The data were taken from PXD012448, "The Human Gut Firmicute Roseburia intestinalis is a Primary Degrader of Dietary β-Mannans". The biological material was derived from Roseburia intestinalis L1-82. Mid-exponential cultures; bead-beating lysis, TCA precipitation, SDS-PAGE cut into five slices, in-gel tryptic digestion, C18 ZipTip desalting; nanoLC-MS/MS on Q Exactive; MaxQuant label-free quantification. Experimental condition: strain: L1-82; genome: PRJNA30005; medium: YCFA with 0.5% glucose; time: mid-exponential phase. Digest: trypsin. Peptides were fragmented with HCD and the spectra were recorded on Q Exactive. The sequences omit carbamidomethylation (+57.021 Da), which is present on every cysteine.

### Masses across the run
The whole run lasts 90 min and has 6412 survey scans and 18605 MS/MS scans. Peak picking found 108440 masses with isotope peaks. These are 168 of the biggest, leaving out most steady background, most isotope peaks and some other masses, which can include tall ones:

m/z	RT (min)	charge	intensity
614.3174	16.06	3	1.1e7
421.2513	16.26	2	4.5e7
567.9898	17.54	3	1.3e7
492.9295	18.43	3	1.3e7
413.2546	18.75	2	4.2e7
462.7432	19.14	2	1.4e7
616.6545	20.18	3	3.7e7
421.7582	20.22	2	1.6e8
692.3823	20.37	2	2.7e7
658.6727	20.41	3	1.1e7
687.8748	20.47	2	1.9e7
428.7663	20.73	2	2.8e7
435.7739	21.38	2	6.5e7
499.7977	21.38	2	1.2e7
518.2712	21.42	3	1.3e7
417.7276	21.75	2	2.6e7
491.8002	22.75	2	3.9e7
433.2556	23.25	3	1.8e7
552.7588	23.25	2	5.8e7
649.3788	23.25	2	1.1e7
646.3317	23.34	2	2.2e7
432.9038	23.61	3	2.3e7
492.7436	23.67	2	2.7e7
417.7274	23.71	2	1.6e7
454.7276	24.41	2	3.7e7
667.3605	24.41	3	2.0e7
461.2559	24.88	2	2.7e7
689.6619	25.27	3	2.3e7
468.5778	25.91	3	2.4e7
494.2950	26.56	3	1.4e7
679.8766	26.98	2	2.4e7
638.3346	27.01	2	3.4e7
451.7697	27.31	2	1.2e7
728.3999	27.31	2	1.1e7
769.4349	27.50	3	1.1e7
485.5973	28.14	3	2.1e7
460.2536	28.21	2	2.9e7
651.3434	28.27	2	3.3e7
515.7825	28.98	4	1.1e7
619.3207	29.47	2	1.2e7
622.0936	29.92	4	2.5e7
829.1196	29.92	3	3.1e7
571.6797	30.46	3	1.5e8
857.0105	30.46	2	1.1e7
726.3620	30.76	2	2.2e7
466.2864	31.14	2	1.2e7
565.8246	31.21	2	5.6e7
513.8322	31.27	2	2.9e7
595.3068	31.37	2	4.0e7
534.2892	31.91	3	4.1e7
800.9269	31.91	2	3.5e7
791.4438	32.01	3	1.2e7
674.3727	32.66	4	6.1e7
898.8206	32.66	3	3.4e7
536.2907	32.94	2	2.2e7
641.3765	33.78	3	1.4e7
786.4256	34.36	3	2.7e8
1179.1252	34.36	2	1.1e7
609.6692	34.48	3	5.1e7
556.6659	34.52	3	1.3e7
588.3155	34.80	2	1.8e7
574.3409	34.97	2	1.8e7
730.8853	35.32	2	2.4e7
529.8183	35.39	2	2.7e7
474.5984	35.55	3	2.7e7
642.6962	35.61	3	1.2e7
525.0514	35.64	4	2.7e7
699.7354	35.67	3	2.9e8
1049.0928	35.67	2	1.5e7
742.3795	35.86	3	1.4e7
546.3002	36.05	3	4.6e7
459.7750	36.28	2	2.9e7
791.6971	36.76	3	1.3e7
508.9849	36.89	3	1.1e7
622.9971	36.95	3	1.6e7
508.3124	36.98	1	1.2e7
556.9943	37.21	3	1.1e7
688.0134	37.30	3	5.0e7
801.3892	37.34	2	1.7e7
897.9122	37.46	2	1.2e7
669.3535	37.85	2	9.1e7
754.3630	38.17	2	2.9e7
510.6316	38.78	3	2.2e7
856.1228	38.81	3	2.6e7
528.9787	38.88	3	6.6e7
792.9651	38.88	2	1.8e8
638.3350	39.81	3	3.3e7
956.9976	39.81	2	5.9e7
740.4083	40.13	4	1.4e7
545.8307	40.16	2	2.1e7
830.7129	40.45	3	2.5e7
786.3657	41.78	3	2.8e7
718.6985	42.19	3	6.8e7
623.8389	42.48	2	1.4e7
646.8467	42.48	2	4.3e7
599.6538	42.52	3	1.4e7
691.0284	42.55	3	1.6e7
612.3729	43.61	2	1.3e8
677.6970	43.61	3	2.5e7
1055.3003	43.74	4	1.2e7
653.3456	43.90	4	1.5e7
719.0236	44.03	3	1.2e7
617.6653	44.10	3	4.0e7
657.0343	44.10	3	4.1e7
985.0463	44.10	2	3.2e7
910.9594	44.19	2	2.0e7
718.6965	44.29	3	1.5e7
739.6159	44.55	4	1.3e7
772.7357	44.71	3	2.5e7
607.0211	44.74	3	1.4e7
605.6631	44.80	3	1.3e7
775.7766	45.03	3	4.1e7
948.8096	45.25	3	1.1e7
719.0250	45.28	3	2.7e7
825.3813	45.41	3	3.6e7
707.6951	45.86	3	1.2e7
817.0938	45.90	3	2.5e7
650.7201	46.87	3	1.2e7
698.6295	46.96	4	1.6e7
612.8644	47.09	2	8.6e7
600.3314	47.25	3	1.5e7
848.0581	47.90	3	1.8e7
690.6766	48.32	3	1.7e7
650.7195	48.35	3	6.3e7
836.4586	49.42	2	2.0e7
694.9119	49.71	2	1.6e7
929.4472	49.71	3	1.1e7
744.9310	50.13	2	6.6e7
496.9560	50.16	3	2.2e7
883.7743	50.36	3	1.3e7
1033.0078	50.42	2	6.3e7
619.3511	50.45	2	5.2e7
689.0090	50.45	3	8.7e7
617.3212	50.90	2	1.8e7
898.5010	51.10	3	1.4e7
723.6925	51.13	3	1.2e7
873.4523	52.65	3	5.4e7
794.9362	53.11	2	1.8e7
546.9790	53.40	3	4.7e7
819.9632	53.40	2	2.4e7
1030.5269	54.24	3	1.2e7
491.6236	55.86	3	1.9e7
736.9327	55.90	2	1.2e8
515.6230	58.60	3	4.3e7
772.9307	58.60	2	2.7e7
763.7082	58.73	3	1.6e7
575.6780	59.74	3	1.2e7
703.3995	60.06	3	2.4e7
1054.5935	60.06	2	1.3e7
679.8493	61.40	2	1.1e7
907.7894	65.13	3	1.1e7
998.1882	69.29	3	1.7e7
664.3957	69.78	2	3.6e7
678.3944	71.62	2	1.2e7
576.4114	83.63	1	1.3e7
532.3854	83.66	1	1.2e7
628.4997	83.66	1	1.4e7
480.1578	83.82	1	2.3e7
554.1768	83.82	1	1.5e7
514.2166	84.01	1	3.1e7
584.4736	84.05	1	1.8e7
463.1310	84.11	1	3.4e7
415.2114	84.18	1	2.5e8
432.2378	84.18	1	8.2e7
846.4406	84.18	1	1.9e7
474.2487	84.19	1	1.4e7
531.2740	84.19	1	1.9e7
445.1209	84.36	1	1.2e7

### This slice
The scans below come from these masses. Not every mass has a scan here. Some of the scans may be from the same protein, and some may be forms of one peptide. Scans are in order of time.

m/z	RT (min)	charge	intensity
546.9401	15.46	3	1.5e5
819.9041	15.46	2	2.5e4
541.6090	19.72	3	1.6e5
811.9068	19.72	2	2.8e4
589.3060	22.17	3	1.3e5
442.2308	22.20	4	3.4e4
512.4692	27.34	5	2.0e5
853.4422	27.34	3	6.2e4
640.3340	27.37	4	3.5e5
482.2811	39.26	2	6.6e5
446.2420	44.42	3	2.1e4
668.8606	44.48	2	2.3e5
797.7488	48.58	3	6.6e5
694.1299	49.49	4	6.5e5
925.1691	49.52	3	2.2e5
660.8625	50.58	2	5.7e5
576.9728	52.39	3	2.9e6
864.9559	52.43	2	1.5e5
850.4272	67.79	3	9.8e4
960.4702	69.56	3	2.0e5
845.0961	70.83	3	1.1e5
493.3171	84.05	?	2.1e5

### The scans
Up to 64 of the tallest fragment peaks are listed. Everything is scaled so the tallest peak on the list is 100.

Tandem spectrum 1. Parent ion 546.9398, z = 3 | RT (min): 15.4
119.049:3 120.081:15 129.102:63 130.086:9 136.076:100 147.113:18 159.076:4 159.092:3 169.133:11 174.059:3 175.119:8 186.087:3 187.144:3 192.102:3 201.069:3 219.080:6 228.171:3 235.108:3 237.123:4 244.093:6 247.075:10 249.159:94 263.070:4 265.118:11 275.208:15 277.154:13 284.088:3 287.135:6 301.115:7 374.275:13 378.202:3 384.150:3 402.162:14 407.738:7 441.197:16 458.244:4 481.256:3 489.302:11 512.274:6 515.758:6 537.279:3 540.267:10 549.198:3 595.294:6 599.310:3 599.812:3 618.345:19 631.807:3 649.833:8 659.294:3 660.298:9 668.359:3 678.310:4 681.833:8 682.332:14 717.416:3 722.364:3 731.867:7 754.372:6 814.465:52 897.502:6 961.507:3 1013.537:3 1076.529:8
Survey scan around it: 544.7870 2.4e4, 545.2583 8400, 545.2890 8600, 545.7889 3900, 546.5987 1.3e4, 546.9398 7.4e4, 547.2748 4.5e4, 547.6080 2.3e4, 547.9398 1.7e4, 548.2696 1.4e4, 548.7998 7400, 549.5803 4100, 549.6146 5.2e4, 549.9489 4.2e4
Interpreted peaks:
mz,ion
147.113,y1
275.208,y2
374.275,y3
489.302,y4
618.345,y5
717.416,y6
814.465,y7
407.738,y7 2+
961.507,y8
481.256,y8 2+
1076.529,y9
681.833,y12 2+
277.154,b2
378.202,b3
678.310,b6
129.102,y1-H2O
130.086,y1-NH3
897.502,y8-CH4SO
649.833,y12-CH4SO 2+
660.298,b6-H2O
249.159,a2
159.076,int(TG)
186.087,int(GQ)
228.171,int(VK)
237.123,int(YT-CO)
244.093,int(QD)
263.070,int(DM(ox))
265.118,int(YT)
287.135,int(TGQ)
301.115,int(GQD)
402.162,int(TGQD)
441.197,int(PVED)
540.267,int(PVEDV)
668.359,int(PVEDVK)
136.076,imm(Y)
Proposed sequence: LYTGQDM(ox)PVEDVKK (confidence 0.99)
Protein: Shikimate dehydrogenase (NADP(+)) (aroE_1, A0A173VUY0)

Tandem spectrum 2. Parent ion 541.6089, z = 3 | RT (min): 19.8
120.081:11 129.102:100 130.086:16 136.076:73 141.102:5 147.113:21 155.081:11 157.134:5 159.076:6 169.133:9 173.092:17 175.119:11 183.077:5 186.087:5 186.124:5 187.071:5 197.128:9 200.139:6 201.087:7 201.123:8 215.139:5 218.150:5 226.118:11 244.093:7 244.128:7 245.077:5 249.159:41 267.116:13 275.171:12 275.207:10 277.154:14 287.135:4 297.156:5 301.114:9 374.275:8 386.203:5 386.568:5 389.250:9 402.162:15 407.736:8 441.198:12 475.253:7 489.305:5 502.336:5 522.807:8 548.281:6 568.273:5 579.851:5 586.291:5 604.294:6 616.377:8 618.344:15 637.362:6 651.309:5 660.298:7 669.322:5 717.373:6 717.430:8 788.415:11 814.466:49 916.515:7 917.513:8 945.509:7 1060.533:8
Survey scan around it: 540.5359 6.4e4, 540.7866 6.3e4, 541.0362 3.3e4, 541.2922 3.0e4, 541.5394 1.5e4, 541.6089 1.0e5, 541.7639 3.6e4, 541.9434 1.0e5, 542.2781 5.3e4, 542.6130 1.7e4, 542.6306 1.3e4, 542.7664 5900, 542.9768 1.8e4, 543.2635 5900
Relative to scan 1, this peptide measures about 15.99 Da lighter. Shared peaks include scan 1's b2, y1, y2, y3, y4, y5, y7 and y7 2+. Shifted by that mass: that scan's y8 to 945.509, y9 to 1060.533.
Interpreted peaks:
mz,ion
147.113,y1
275.207,y2
374.275,y3
489.305,y4
618.344,y5
814.466,y7
407.736,y7 2+
945.509,y8
1060.533,y9
277.154,b2
129.102,y1-H2O
130.086,y1-NH3
586.291,y10-NH3 2+
660.298,b6-H2O
249.159,a2
287.135,int(TGQ)
301.114,int(GQD)
402.162,int(TGQD)
441.198,int(PVED)
136.076,imm(Y)
Proposed sequence: LYTGQDMPVEDVKK (confidence 0.99)
Protein: Shikimate dehydrogenase (NADP(+)) (aroE_1, A0A173VUY0)

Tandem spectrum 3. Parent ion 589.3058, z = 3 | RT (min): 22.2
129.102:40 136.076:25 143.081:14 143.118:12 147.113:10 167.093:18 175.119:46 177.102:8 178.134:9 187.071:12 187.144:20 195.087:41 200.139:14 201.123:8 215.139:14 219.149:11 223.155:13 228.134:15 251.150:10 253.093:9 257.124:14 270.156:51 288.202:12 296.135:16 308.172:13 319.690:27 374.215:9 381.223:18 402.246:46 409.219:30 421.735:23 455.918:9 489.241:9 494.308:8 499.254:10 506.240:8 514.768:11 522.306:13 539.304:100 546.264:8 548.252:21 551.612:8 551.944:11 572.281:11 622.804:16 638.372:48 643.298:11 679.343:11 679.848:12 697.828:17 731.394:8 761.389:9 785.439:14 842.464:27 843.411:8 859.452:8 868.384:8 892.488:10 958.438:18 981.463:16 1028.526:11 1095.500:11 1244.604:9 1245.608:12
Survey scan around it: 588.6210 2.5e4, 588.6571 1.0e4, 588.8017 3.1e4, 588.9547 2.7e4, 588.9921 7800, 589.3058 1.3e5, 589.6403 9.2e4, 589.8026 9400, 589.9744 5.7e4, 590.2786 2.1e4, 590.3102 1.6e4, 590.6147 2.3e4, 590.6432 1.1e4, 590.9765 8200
Interpreted peaks:
mz,ion
175.119,y1
288.202,y2
402.246,y3
539.304,y4
270.156,y4 2+
638.372,y5
319.690,y5 2+
785.439,y6
842.464,y7
421.735,y7 2+
1028.526,y9
514.768,y9 2+
572.281,y10 2+
1244.604,y11
622.804,y11 2+
679.343,y12 2+
551.612,y15 3+
215.139,b2
409.219,b4
522.306,b5
981.463,b10
187.144,a2
381.223,a4
494.308,a5
167.093,int(GH-CO)
187.071,int(GE)
195.087,int(GH)
200.139,int(NL-CO)
223.155,int(HI-CO)
228.134,int(NL)
251.150,int(HI)
296.135,int(TGH)
308.172,int(GHI)
551.944,y15 3+ isotope
679.848,y12 2+ isotope
1245.608,y11 isotope
Proposed sequence: LTGHITDGEGFVHNLR (confidence 0.99)
Protein: Shikimate dehydrogenase (NADP(+)) (aroE_1, A0A173VUY0)
Probable co-eluting peptide: AANLDAIHDTVHEMAR/3 at m/z 588.62, with b2 143.081, b3 257.124, y4 506.240, y5 643.298, y7 843.411, y8 958.438, y9 1095.500

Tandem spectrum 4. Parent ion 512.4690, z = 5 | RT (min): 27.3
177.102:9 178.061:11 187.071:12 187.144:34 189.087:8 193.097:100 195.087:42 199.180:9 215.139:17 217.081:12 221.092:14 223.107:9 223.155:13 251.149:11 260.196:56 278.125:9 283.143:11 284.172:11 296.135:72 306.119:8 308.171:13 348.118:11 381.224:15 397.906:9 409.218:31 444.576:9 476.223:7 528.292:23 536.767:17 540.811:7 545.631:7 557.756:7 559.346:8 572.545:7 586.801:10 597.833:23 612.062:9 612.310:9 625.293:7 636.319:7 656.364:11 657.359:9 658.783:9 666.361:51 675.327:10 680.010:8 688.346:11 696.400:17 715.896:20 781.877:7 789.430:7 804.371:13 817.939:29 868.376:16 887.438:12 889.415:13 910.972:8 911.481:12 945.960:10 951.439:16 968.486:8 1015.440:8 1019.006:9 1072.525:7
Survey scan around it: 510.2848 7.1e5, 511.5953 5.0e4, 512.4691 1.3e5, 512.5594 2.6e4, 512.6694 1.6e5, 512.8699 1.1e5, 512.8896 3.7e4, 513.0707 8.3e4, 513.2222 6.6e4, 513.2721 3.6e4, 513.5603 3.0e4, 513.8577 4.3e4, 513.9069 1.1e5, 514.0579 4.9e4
Compared with scan 3, the neutral mass is about 792.41 Da heavier. Recurring here: that scan's b2 and b4. Shifted by that mass, divided by the ion's charge: that scan's y4 2+ to 666.361 (y11 2+ here), y5 2+ to 715.896 (y12 2+ here), y7 2+ to 817.939 (y14 2+ here), y9 2+ to 910.972 (y16 2+ here), y10 2+ to 968.486 (y17 2+ here).
Interpreted peaks:
mz,ion
260.196,y2
559.346,y5
696.400,y6
540.811,y9 2+
597.833,y10 2+
666.361,y11 2+
444.576,y11 3+
715.896,y12 2+
789.430,y13 2+
817.939,y14 2+
545.631,y14 3+
910.972,y16 2+
968.486,y17 2+
1019.006,y18 2+
215.139,b2
409.218,b4
657.359,y11-H2O 2+
187.144,a2
381.224,a4
278.125,int(TGH-H2O)
296.135,int(TGH)
308.171,int(GHI)
911.481,y16 2+ isotope
Proposed sequence: LTGHITDGEGFVHNLRDHGIEIK (confidence 0.99)
Protein: Shikimate dehydrogenase (NADP(+)) (aroE_1, A0A173VUY0)

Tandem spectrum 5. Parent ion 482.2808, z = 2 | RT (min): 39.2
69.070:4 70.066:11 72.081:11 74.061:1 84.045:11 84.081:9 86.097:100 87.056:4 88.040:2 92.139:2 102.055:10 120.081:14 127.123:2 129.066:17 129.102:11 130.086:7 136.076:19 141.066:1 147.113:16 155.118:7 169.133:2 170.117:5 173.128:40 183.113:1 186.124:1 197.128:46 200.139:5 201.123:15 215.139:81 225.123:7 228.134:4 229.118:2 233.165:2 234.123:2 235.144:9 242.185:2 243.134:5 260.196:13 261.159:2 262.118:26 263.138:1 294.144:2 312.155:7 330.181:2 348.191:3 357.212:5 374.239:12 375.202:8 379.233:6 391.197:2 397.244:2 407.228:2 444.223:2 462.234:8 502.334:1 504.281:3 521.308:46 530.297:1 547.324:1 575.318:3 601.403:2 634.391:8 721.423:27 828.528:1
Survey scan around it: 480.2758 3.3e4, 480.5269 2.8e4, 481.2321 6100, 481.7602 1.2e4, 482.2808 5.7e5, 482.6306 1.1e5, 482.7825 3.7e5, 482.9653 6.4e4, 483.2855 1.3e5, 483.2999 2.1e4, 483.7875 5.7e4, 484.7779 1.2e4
Interpreted peaks:
mz,ion
147.113,y1
260.196,y2
374.239,y3
521.308,y4
261.159,y4 2+
634.391,y5
721.423,y6
243.134,b2
129.102,y1-H2O
130.086,y1-NH3
242.185,y2-H2O
357.212,y3-NH3
504.281,y4-NH3
225.123,b2-H2O
312.155,b3-H2O
102.055,a1
215.139,a2
173.128,int(IS-CO)
183.113,int(IS-H2O)
200.139,int(NI-CO)
201.123,int(IS)
228.134,int(NI)
234.123,int(FN-CO)
262.118,int(FN)
330.181,int(SIF-H2O)
348.191,int(SIF)
375.202,int(IFN)
462.234,int(SIFN)
84.045,imm(E-H2O)
84.081,imm(K-NH3)
86.097,imm(L/I)
87.056,imm(N)
120.081,imm(F)
Proposed sequence: EISIFNIK (confidence 0.99)
Protein: Shikimate dehydrogenase (NADP(+)) (aroE_1, A0A173VUY0)

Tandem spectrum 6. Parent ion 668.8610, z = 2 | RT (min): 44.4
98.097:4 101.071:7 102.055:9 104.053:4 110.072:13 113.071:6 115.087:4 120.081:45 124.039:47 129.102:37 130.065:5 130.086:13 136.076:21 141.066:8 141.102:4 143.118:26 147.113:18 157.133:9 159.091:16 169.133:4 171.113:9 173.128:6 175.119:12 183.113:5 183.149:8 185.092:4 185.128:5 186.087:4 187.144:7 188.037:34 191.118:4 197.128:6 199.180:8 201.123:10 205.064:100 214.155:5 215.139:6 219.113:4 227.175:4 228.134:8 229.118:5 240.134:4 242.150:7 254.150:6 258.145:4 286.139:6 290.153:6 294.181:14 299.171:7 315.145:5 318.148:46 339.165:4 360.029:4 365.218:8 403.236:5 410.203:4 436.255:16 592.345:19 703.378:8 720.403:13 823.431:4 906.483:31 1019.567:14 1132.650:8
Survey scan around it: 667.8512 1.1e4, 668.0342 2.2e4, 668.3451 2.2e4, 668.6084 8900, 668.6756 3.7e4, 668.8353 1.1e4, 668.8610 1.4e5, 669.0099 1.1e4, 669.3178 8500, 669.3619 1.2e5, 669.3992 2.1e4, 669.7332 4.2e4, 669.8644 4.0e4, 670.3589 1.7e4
Interpreted peaks:
mz,ion
147.113,y1
294.181,y2
365.218,y3
436.255,y4
592.345,y6
720.403,y7
906.483,y8
1019.567,y9
1132.650,y10
205.064,b2
318.148,b3
129.102,y1-H2O
130.086,y1-NH3
703.378,y7-NH3
141.066,b2-CH4SO
254.150,b3-CH4SO
290.153,a3
143.118,int(VA-CO)
171.113,int(VA)
186.087,int(QG)
191.118,int(AF-CO)
199.180,int(LL-CO)
219.113,int(AF)
227.175,int(LL)
228.134,int(GVA)
242.150,int(VAA)
299.171,int(GVAA)
315.145,int(WQ)
101.071,imm(Q)
104.053,imm(M)
120.081,imm(F)
159.091,imm(W)
Proposed sequence: GM(ox)LLWQGVAAFK (confidence 0.99)
Protein: Shikimate dehydrogenase (NADP(+)) (aroE_1, A0A173VUY0)

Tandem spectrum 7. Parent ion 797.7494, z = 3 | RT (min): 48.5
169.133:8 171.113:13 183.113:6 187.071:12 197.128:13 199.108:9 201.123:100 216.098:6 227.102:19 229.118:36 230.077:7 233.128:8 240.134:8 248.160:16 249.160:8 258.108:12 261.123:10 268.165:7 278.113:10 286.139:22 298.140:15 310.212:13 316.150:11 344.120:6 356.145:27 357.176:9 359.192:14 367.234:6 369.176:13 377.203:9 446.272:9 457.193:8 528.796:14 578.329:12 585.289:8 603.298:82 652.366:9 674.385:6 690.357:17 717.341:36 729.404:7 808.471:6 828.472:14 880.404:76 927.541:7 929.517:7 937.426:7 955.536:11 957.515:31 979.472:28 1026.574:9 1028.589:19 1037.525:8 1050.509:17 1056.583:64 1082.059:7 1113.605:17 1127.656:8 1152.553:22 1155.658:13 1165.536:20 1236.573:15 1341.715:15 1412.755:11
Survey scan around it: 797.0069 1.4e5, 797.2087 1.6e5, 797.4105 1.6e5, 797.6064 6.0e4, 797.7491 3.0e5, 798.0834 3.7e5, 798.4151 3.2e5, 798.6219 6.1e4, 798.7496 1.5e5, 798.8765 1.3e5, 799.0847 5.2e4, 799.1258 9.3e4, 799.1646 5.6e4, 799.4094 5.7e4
Interpreted peaks:
mz,ion
248.160,y2
377.203,y3
603.298,y5
717.341,y6
880.404,y7
979.472,y8
1050.509,y9
1165.536,y10
1236.573,y11
1082.059,y20 2+
229.118,b2
316.150,b3
690.357,b6
957.515,b9
1056.583,b10
528.796,b10 2+
1155.658,b11
578.329,b11 2+
1341.715,b13
1412.755,b14
359.192,y3-H2O
585.289,y5-H2O
298.140,b3-H2O
369.176,b4-H2O
201.123,a2
929.517,a9
1028.589,a10
1127.656,a11
171.113,int(GL)
187.071,int(AD)
199.108,int(PE-CO)
227.102,int(PE)
258.108,int(ADA)
268.165,int(PGL)
278.113,int(YN)
286.139,int(VAD)
356.145,int(PEE)
357.176,int(VADA)
367.234,int(PGLV)
457.193,int(PEET)
Proposed sequence: DLSAFRPGLVVADAVYNPEETK (confidence 0.99)
Protein: Shikimate dehydrogenase (NADP(+)) (aroE_1, A0A173VUY0)

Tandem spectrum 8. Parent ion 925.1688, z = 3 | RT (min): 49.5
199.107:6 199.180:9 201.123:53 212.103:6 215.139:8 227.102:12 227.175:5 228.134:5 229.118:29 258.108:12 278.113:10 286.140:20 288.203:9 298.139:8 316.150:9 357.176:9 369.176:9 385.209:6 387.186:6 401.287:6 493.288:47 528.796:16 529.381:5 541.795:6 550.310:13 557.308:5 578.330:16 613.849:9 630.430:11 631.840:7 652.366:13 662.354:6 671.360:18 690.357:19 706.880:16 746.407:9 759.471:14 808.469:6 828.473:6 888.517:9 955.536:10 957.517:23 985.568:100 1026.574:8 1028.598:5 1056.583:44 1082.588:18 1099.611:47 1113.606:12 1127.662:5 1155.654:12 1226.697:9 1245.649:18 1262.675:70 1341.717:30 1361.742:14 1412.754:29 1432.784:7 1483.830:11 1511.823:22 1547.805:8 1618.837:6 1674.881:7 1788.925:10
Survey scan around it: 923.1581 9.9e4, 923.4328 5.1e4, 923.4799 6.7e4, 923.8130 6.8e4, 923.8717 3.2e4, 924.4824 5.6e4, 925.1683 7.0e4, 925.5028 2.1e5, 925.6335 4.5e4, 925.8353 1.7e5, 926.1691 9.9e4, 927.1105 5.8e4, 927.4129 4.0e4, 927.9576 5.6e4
Against scan 7, the neutral mass is about 382.26 Da heavier. The peaks in common include that scan's b6, b9, b10, b10 2+, b11, b11 2+, b13 and b14. Moved by the same mass: scan 7's y2 to 630.430 (y5 here), y3 to 759.471 (y6 here), y5 to 985.568 (y8 here), y6 to 1099.611 (y9 here), y7 to 1262.675 (y10 here).
Interpreted peaks:
mz,ion
288.203,y2
401.287,y3
529.381,y4
630.430,y5
759.471,y6
888.517,y7
985.568,y8
493.288,y8 2+
1099.611,y9
550.310,y9 2+
1262.675,y10
631.840,y10 2+
1361.742,y11
1432.784,y12
1547.805,y13
1618.837,y14
229.118,b2
316.150,b3
387.186,b4
690.357,b6
957.517,b9
1056.583,b10
528.796,b10 2+
1155.654,b11
578.330,b11 2+
1226.697,b12
613.849,b12 2+
1341.717,b13
671.360,b13 2+
1412.754,b14
706.880,b14 2+
1511.823,b15
1674.881,b16
1788.925,b17
1082.588,y9-NH3
541.795,y9-NH3 2+
1245.649,y10-NH3
298.139,b3-H2O
369.176,b4-H2O
662.354,b13-H2O 2+
201.123,a2
1127.662,a11
1483.830,a15
199.107,int(PE-CO)
199.180,int(LL-CO)
212.103,int(NP)
227.102,int(PE)
227.175,int(LL)
258.108,int(ADA)
278.113,int(YN)
286.140,int(VAD)
357.176,int(VADA)
385.209,int(VVAD)
Proposed sequence: DLSAFRPGLVVADAVYNPEETKLLR (confidence 0.99)
Protein: Shikimate dehydrogenase (NADP(+)) (aroE_1, A0A173VUY0)

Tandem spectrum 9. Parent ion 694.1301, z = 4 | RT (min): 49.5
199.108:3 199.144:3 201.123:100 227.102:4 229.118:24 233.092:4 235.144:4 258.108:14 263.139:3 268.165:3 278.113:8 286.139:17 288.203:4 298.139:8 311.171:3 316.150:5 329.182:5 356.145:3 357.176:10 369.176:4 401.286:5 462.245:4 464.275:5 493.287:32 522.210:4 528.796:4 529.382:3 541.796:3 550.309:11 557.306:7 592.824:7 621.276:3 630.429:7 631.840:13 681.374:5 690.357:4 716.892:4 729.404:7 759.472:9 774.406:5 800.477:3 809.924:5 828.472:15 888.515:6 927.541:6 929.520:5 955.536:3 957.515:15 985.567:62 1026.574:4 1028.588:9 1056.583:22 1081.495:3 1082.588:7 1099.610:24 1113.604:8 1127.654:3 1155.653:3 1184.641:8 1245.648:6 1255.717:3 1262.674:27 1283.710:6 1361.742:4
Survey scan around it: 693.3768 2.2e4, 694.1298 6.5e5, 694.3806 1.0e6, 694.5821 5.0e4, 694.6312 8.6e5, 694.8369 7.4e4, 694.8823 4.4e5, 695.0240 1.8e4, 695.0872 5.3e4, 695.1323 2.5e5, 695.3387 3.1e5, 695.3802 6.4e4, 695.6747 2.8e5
The same neutral mass as scan 8, at another charge and at about the same time. Shared peaks include scan 8's y7, y8, y8 2+, y9, y9 2+, y10, y10 2+ and y11.
Interpreted peaks:
mz,ion
288.203,y2
401.286,y3
529.382,y4
630.429,y5
759.472,y6
888.515,y7
985.567,y8
493.287,y8 2+
1099.610,y9
550.309,y9 2+
1262.674,y10
631.840,y10 2+
1361.742,y11
681.374,y11 2+
716.892,y12 2+
774.406,y13 2+
809.924,y14 2+
229.118,b2
316.150,b3
690.357,b6
957.515,b9
1056.583,b10
528.796,b10 2+
1155.653,b11
1082.588,y9-NH3
541.796,y9-NH3 2+
1245.648,y10-NH3
298.139,b3-H2O
369.176,b4-H2O
201.123,a2
929.520,a9
1028.588,a10
1127.654,a11
199.108,int(PE-CO)
199.144,int(VV)
227.102,int(PE)
235.144,int(VY-CO)
258.108,int(ADA)
263.139,int(VY)
268.165,int(PGL)
278.113,int(YN)
286.139,int(VAD)
356.145,int(PEE)
357.176,int(VADA)
462.245,int(SAFR)
Proposed sequence: DLSAFRPGLVVADAVYNPEETKLLR (confidence 0.99)
Protein: Shikimate dehydrogenase (NADP(+)) (aroE_1, A0A173VUY0)

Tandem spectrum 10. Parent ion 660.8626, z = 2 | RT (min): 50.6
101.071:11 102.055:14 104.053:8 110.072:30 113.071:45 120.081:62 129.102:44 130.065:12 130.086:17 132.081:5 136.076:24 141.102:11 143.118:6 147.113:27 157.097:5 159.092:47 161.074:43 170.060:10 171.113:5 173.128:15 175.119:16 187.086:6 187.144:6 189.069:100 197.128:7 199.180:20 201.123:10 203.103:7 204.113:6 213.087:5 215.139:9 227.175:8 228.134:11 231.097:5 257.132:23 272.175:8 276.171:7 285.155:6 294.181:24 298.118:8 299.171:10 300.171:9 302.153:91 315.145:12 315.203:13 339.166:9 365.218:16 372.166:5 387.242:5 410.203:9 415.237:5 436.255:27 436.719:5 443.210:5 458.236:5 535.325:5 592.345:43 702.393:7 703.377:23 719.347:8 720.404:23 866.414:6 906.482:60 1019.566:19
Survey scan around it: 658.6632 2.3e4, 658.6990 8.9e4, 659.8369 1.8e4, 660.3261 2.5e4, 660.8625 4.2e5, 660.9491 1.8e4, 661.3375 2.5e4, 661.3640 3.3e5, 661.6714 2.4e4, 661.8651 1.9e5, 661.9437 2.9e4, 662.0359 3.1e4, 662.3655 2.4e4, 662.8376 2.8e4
Compared with scan 6, this peptide measures about 16.00 Da lighter. Shared peaks include scan 6's y1, y2, y3, y4, y6, y7, y8 and y9. Moved by the same mass: that scan's b2 to 189.069, b3 to 302.153.
Interpreted peaks:
mz,ion
147.113,y1
294.181,y2
365.218,y3
436.255,y4
535.325,y5
592.345,y6
720.404,y7
906.482,y8
1019.566,y9
189.069,b2
302.153,b3
415.237,b4
129.102,y1-H2O
130.086,y1-NH3
276.171,y2-H2O
703.377,y7-NH3
161.074,a2
387.242,a4
143.118,int(VA-CO)
157.097,int(GV)
171.113,int(VA)
199.180,int(LL-CO)
227.175,int(LL)
228.134,int(GVA)
272.175,int(LW-CO)
285.155,int(QGV)
299.171,int(GVAA)
300.171,int(LW)
315.145,int(WQ)
372.166,int(WQG)
101.071,imm(Q)
104.053,imm(M)
120.081,imm(F)
159.092,imm(W)
Proposed sequence: GMLLWQGVAAFK (confidence 0.99)
Protein: Shikimate dehydrogenase (NADP(+)) (aroE_1, A0A173VUY0)

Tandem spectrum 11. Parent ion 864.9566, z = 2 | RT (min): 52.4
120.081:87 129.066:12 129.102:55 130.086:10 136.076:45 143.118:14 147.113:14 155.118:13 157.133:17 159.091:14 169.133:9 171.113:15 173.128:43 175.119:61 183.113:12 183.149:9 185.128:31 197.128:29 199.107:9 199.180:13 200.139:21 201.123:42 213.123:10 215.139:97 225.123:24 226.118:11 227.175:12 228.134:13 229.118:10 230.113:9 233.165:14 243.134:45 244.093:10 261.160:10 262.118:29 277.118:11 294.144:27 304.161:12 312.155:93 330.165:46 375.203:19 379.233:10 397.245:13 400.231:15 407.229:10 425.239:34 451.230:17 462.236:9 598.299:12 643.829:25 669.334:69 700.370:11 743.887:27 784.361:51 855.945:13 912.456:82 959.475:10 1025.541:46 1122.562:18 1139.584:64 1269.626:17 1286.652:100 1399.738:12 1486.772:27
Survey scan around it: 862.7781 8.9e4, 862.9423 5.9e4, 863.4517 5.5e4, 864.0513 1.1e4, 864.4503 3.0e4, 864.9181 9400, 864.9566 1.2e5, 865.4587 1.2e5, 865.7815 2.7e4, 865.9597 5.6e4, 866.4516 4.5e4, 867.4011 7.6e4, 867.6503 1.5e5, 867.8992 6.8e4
Relative to scan 5, this peptide measures about 765.35 Da heavier. Recurring here: scan 5's b2. Shifted by that mass, divided by the ion's charge: that scan's y1 to 912.456 (y7 here), y2 to 1025.541 (y8 here), y3 to 1139.584 (y9 here), y4 to 1286.652 (y10 here), y4 2+ to 643.829 (y10 2+ here).
Interpreted peaks:
mz,ion
175.119,y1
304.161,y2
451.230,y3
598.299,y4
669.334,y5
784.361,y6
912.456,y7
1025.541,y8
1139.584,y9
1286.652,y10
643.829,y10 2+
1399.738,y11
700.370,y11 2+
1486.772,y12
743.887,y12 2+
243.134,b2
330.165,b3
1122.562,y9-NH3
1269.626,y10-NH3
225.123,b2-H2O
312.155,b3-H2O
425.239,b4-H2O
215.139,a2
855.945,precursor-H2O 2+
173.128,int(IS-CO)
183.113,int(IS-H2O)
200.139,int(NI-CO)
201.123,int(IS)
228.134,int(NI)
233.165,int(IF-CO)
261.160,int(IF)
262.118,int(FN)
277.118,int(FE)
375.203,int(IFN)
462.236,int(SIFN)
120.081,imm(F)
Proposed sequence: EISIFNIKDAFFER (confidence 0.99)
Protein: Shikimate dehydrogenase (NADP(+)) (aroE_1, A0A173VUY0)

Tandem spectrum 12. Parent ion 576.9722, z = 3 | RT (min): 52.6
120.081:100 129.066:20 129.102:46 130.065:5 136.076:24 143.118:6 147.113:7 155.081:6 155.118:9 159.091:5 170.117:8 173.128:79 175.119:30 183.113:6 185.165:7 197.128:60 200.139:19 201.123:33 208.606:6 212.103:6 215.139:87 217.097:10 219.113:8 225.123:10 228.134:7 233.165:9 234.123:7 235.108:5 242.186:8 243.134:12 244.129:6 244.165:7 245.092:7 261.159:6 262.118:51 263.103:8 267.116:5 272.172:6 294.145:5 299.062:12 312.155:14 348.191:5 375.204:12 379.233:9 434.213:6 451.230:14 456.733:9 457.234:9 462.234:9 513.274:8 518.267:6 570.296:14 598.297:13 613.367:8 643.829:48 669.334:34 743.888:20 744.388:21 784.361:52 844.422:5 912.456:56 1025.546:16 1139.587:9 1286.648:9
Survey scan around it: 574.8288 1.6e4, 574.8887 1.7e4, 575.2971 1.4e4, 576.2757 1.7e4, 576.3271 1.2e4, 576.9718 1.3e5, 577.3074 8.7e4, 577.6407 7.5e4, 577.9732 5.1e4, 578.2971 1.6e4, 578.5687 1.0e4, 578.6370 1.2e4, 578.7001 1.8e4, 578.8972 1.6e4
Same neutral mass as scan 11, at another charge and at about the same time. Recurring here: scan 11's y5, y6, y7, y8, y9, y10, y10 2+ and y12 2+.
Interpreted peaks:
mz,ion
175.119,y1
451.230,y3
598.297,y4
669.334,y5
784.361,y6
912.456,y7
456.733,y7 2+
1025.546,y8
513.274,y8 2+
1139.587,y9
570.296,y9 2+
1286.648,y10
643.829,y10 2+
743.888,y12 2+
243.134,b2
225.123,b2-H2O
312.155,b3-H2O
215.139,a2
173.128,int(IS-CO)
183.113,int(IS-H2O)
200.139,int(NI-CO)
201.123,int(IS)
219.113,int(AF)
228.134,int(NI)
233.165,int(IF-CO)
234.123,int(FN-CO)
242.186,int(IK)
244.129,int(KD)
261.159,int(IF)
262.118,int(FN)
348.191,int(SIF)
375.204,int(IFN)
462.234,int(SIFN)
120.081,imm(F)
457.234,y7 2+ isotope
744.388,y12 2+ isotope
Proposed sequence: EISIFNIKDAFFER (confidence 0.99)
Protein: Shikimate dehydrogenase (NADP(+)) (aroE_1, A0A173VUY0)

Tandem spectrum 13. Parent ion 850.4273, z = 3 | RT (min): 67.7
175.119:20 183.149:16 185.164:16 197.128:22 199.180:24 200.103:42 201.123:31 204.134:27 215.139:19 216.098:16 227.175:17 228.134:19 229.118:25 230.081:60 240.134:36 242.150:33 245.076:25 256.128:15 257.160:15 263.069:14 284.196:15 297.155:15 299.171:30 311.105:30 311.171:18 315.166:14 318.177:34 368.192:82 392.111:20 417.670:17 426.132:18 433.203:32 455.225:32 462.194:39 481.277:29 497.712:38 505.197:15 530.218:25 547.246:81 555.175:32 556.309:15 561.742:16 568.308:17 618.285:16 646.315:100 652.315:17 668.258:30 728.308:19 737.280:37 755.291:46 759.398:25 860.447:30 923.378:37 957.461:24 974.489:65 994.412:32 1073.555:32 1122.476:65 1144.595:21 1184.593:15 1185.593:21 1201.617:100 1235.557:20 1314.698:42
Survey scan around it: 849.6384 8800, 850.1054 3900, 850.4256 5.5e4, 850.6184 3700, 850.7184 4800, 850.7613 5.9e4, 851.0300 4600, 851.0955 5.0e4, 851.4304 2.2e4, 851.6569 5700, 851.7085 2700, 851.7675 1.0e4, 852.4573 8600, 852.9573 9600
Interpreted peaks:
mz,ion
204.134,y2
318.177,y3
433.203,y4
547.246,y5
646.315,y6
759.398,y7
860.447,y8
974.489,y9
1073.555,y10
1144.595,y11
1201.617,y12
1314.698,y13
311.105,b2
426.132,b3
555.175,b4
668.258,b5
755.291,b6
923.378,b8
994.412,b9
1122.476,b10
1235.557,b11
530.218,y5-NH3
957.461,y9-NH3
1184.593,y12-NH3
737.280,b6-H2O
197.128,int(TI-H2O)
199.180,int(II-CO)
200.103,int(AQ)
201.123,int(LS)
215.139,int(TI)
216.098,int(NT)
227.175,int(II)
228.134,int(GAV)
240.134,int(PAA)
242.150,int(QI)
245.076,int(DE)
256.128,int(SPA)
263.069,int(M(ox)D)
284.196,int(IIG)
297.155,int(VNT-H2O)
315.166,int(VNT)
368.192,int(PAAQ)
392.111,int(M(ox)DE)
481.277,int(PAAQI)
505.197,int(M(ox)DEL)
1185.593,y12-NH3 isotope
Proposed sequence: YM(ox)DELSPAAQIIGAVNTIVNDNGK (confidence 0.99)
Protein: Shikimate dehydrogenase (NADP(+)) (aroE_1, A0A173VUY0)

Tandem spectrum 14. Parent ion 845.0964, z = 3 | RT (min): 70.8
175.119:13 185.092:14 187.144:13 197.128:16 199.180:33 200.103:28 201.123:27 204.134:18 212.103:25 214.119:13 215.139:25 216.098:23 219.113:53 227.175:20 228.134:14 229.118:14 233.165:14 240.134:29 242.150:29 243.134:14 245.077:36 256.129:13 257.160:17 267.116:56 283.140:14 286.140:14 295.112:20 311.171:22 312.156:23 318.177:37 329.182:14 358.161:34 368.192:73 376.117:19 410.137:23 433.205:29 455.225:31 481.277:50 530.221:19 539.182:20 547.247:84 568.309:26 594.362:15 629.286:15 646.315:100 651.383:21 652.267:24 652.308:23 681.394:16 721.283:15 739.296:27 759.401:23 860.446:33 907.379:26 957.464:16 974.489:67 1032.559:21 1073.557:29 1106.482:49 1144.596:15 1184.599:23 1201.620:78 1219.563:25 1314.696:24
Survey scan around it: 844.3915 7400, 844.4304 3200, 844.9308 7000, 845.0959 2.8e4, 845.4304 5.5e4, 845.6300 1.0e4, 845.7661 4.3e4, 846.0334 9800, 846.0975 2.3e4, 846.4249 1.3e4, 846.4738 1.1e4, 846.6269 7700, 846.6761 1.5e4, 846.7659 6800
Compared with scan 13, the neutral mass is about 15.99 Da lighter. Recurring here: scan 13's y6, y7, y8, y9, y10, y11, y12 and y13. Shifted by that mass: that scan's b2 to 295.112, b3 to 410.137, b4 to 539.182, b5 to 652.267, b6 to 739.296.
Interpreted peaks:
mz,ion
204.134,y2
318.177,y3
433.205,y4
547.247,y5
646.315,y6
759.401,y7
860.446,y8
974.489,y9
1073.557,y10
1144.596,y11
1201.620,y12
1314.696,y13
295.112,b2
410.137,b3
539.182,b4
652.267,b5
739.296,b6
907.379,b8
1106.482,b10
1219.563,b11
530.221,y5-NH3
629.286,y6-NH3
957.464,y9-NH3
1184.599,y12-NH3
721.283,b6-H2O
267.116,a2
185.092,int(SP)
187.144,int(TI-CO)
197.128,int(TI-H2O)
199.180,int(II-CO)
200.103,int(AQ)
201.123,int(LS)
214.119,int(VN)
215.139,int(TI)
216.098,int(NT)
227.175,int(II)
228.134,int(GAV)
240.134,int(PAA)
242.150,int(QI)
243.134,int(EL)
245.077,int(DE)
256.129,int(SPA)
311.171,int(NTI-H2O)
329.182,int(NTI)
358.161,int(DEL)
368.192,int(PAAQ)
376.117,int(MDE)
481.277,int(PAAQI)
594.362,int(PAAQII)
Proposed sequence: YMDELSPAAQIIGAVNTIVNDNGK (confidence 0.99)
Protein: Shikimate dehydrogenase (NADP(+)) (aroE_1, A0A173VUY0)

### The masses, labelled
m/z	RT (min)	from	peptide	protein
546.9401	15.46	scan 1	LYTGQDM(ox)PVEDVKK	Shikimate dehydrogenase (NADP(+)) (A0A173VUY0)
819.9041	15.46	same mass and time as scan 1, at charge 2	LYTGQDM(ox)PVEDVKK	Shikimate dehydrogenase (NADP(+)) (A0A173VUY0)
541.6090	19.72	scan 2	LYTGQDMPVEDVKK	Shikimate dehydrogenase (NADP(+)) (A0A173VUY0)
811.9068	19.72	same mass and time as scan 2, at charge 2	LYTGQDMPVEDVKK	Shikimate dehydrogenase (NADP(+)) (A0A173VUY0)
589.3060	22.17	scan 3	LTGHITDGEGFVHNLR	Shikimate dehydrogenase (NADP(+)) (A0A173VUY0)
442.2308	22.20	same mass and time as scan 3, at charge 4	LTGHITDGEGFVHNLR	Shikimate dehydrogenase (NADP(+)) (A0A173VUY0)
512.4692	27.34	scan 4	LTGHITDGEGFVHNLRDHGIEIK	Shikimate dehydrogenase (NADP(+)) (A0A173VUY0)
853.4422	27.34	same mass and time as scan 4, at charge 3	LTGHITDGEGFVHNLRDHGIEIK	Shikimate dehydrogenase (NADP(+)) (A0A173VUY0)
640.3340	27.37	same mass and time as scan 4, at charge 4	LTGHITDGEGFVHNLRDHGIEIK	Shikimate dehydrogenase (NADP(+)) (A0A173VUY0)
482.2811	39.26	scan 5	EISIFNIK	Shikimate dehydrogenase (NADP(+)) (A0A173VUY0)
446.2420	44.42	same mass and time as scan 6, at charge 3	GM(ox)LLWQGVAAFK	Shikimate dehydrogenase (NADP(+)) (A0A173VUY0)
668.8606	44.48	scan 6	GM(ox)LLWQGVAAFK	Shikimate dehydrogenase (NADP(+)) (A0A173VUY0)
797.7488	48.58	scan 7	DLSAFRPGLVVADAVYNPEETK	Shikimate dehydrogenase (NADP(+)) (A0A173VUY0)
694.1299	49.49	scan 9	DLSAFRPGLVVADAVYNPEETKLLR	Shikimate dehydrogenase (NADP(+)) (A0A173VUY0)
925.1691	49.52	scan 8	DLSAFRPGLVVADAVYNPEETKLLR	Shikimate dehydrogenase (NADP(+)) (A0A173VUY0)
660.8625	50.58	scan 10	GMLLWQGVAAFK	Shikimate dehydrogenase (NADP(+)) (A0A173VUY0)
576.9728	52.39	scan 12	EISIFNIKDAFFER	Shikimate dehydrogenase (NADP(+)) (A0A173VUY0)
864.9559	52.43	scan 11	EISIFNIKDAFFER	Shikimate dehydrogenase (NADP(+)) (A0A173VUY0)
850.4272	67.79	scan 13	YM(ox)DELSPAAQIIGAVNTIVNDNGK	Shikimate dehydrogenase (NADP(+)) (A0A173VUY0)
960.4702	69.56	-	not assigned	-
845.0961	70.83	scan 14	YMDELSPAAQIIGAVNTIVNDNGK	Shikimate dehydrogenase (NADP(+)) (A0A173VUY0)
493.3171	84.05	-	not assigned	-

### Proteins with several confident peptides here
- Scans 1, 2, 3, 4, 5, 6, 7, 8, 9, 10, 11, 12, 13 and 14: 9 peptides of Shikimate dehydrogenase (NADP(+)) (aroE_1, A0A173VUY0). These scans cover residues 79-125, 152-165, 222-246 and 260-285 of its 289 residues.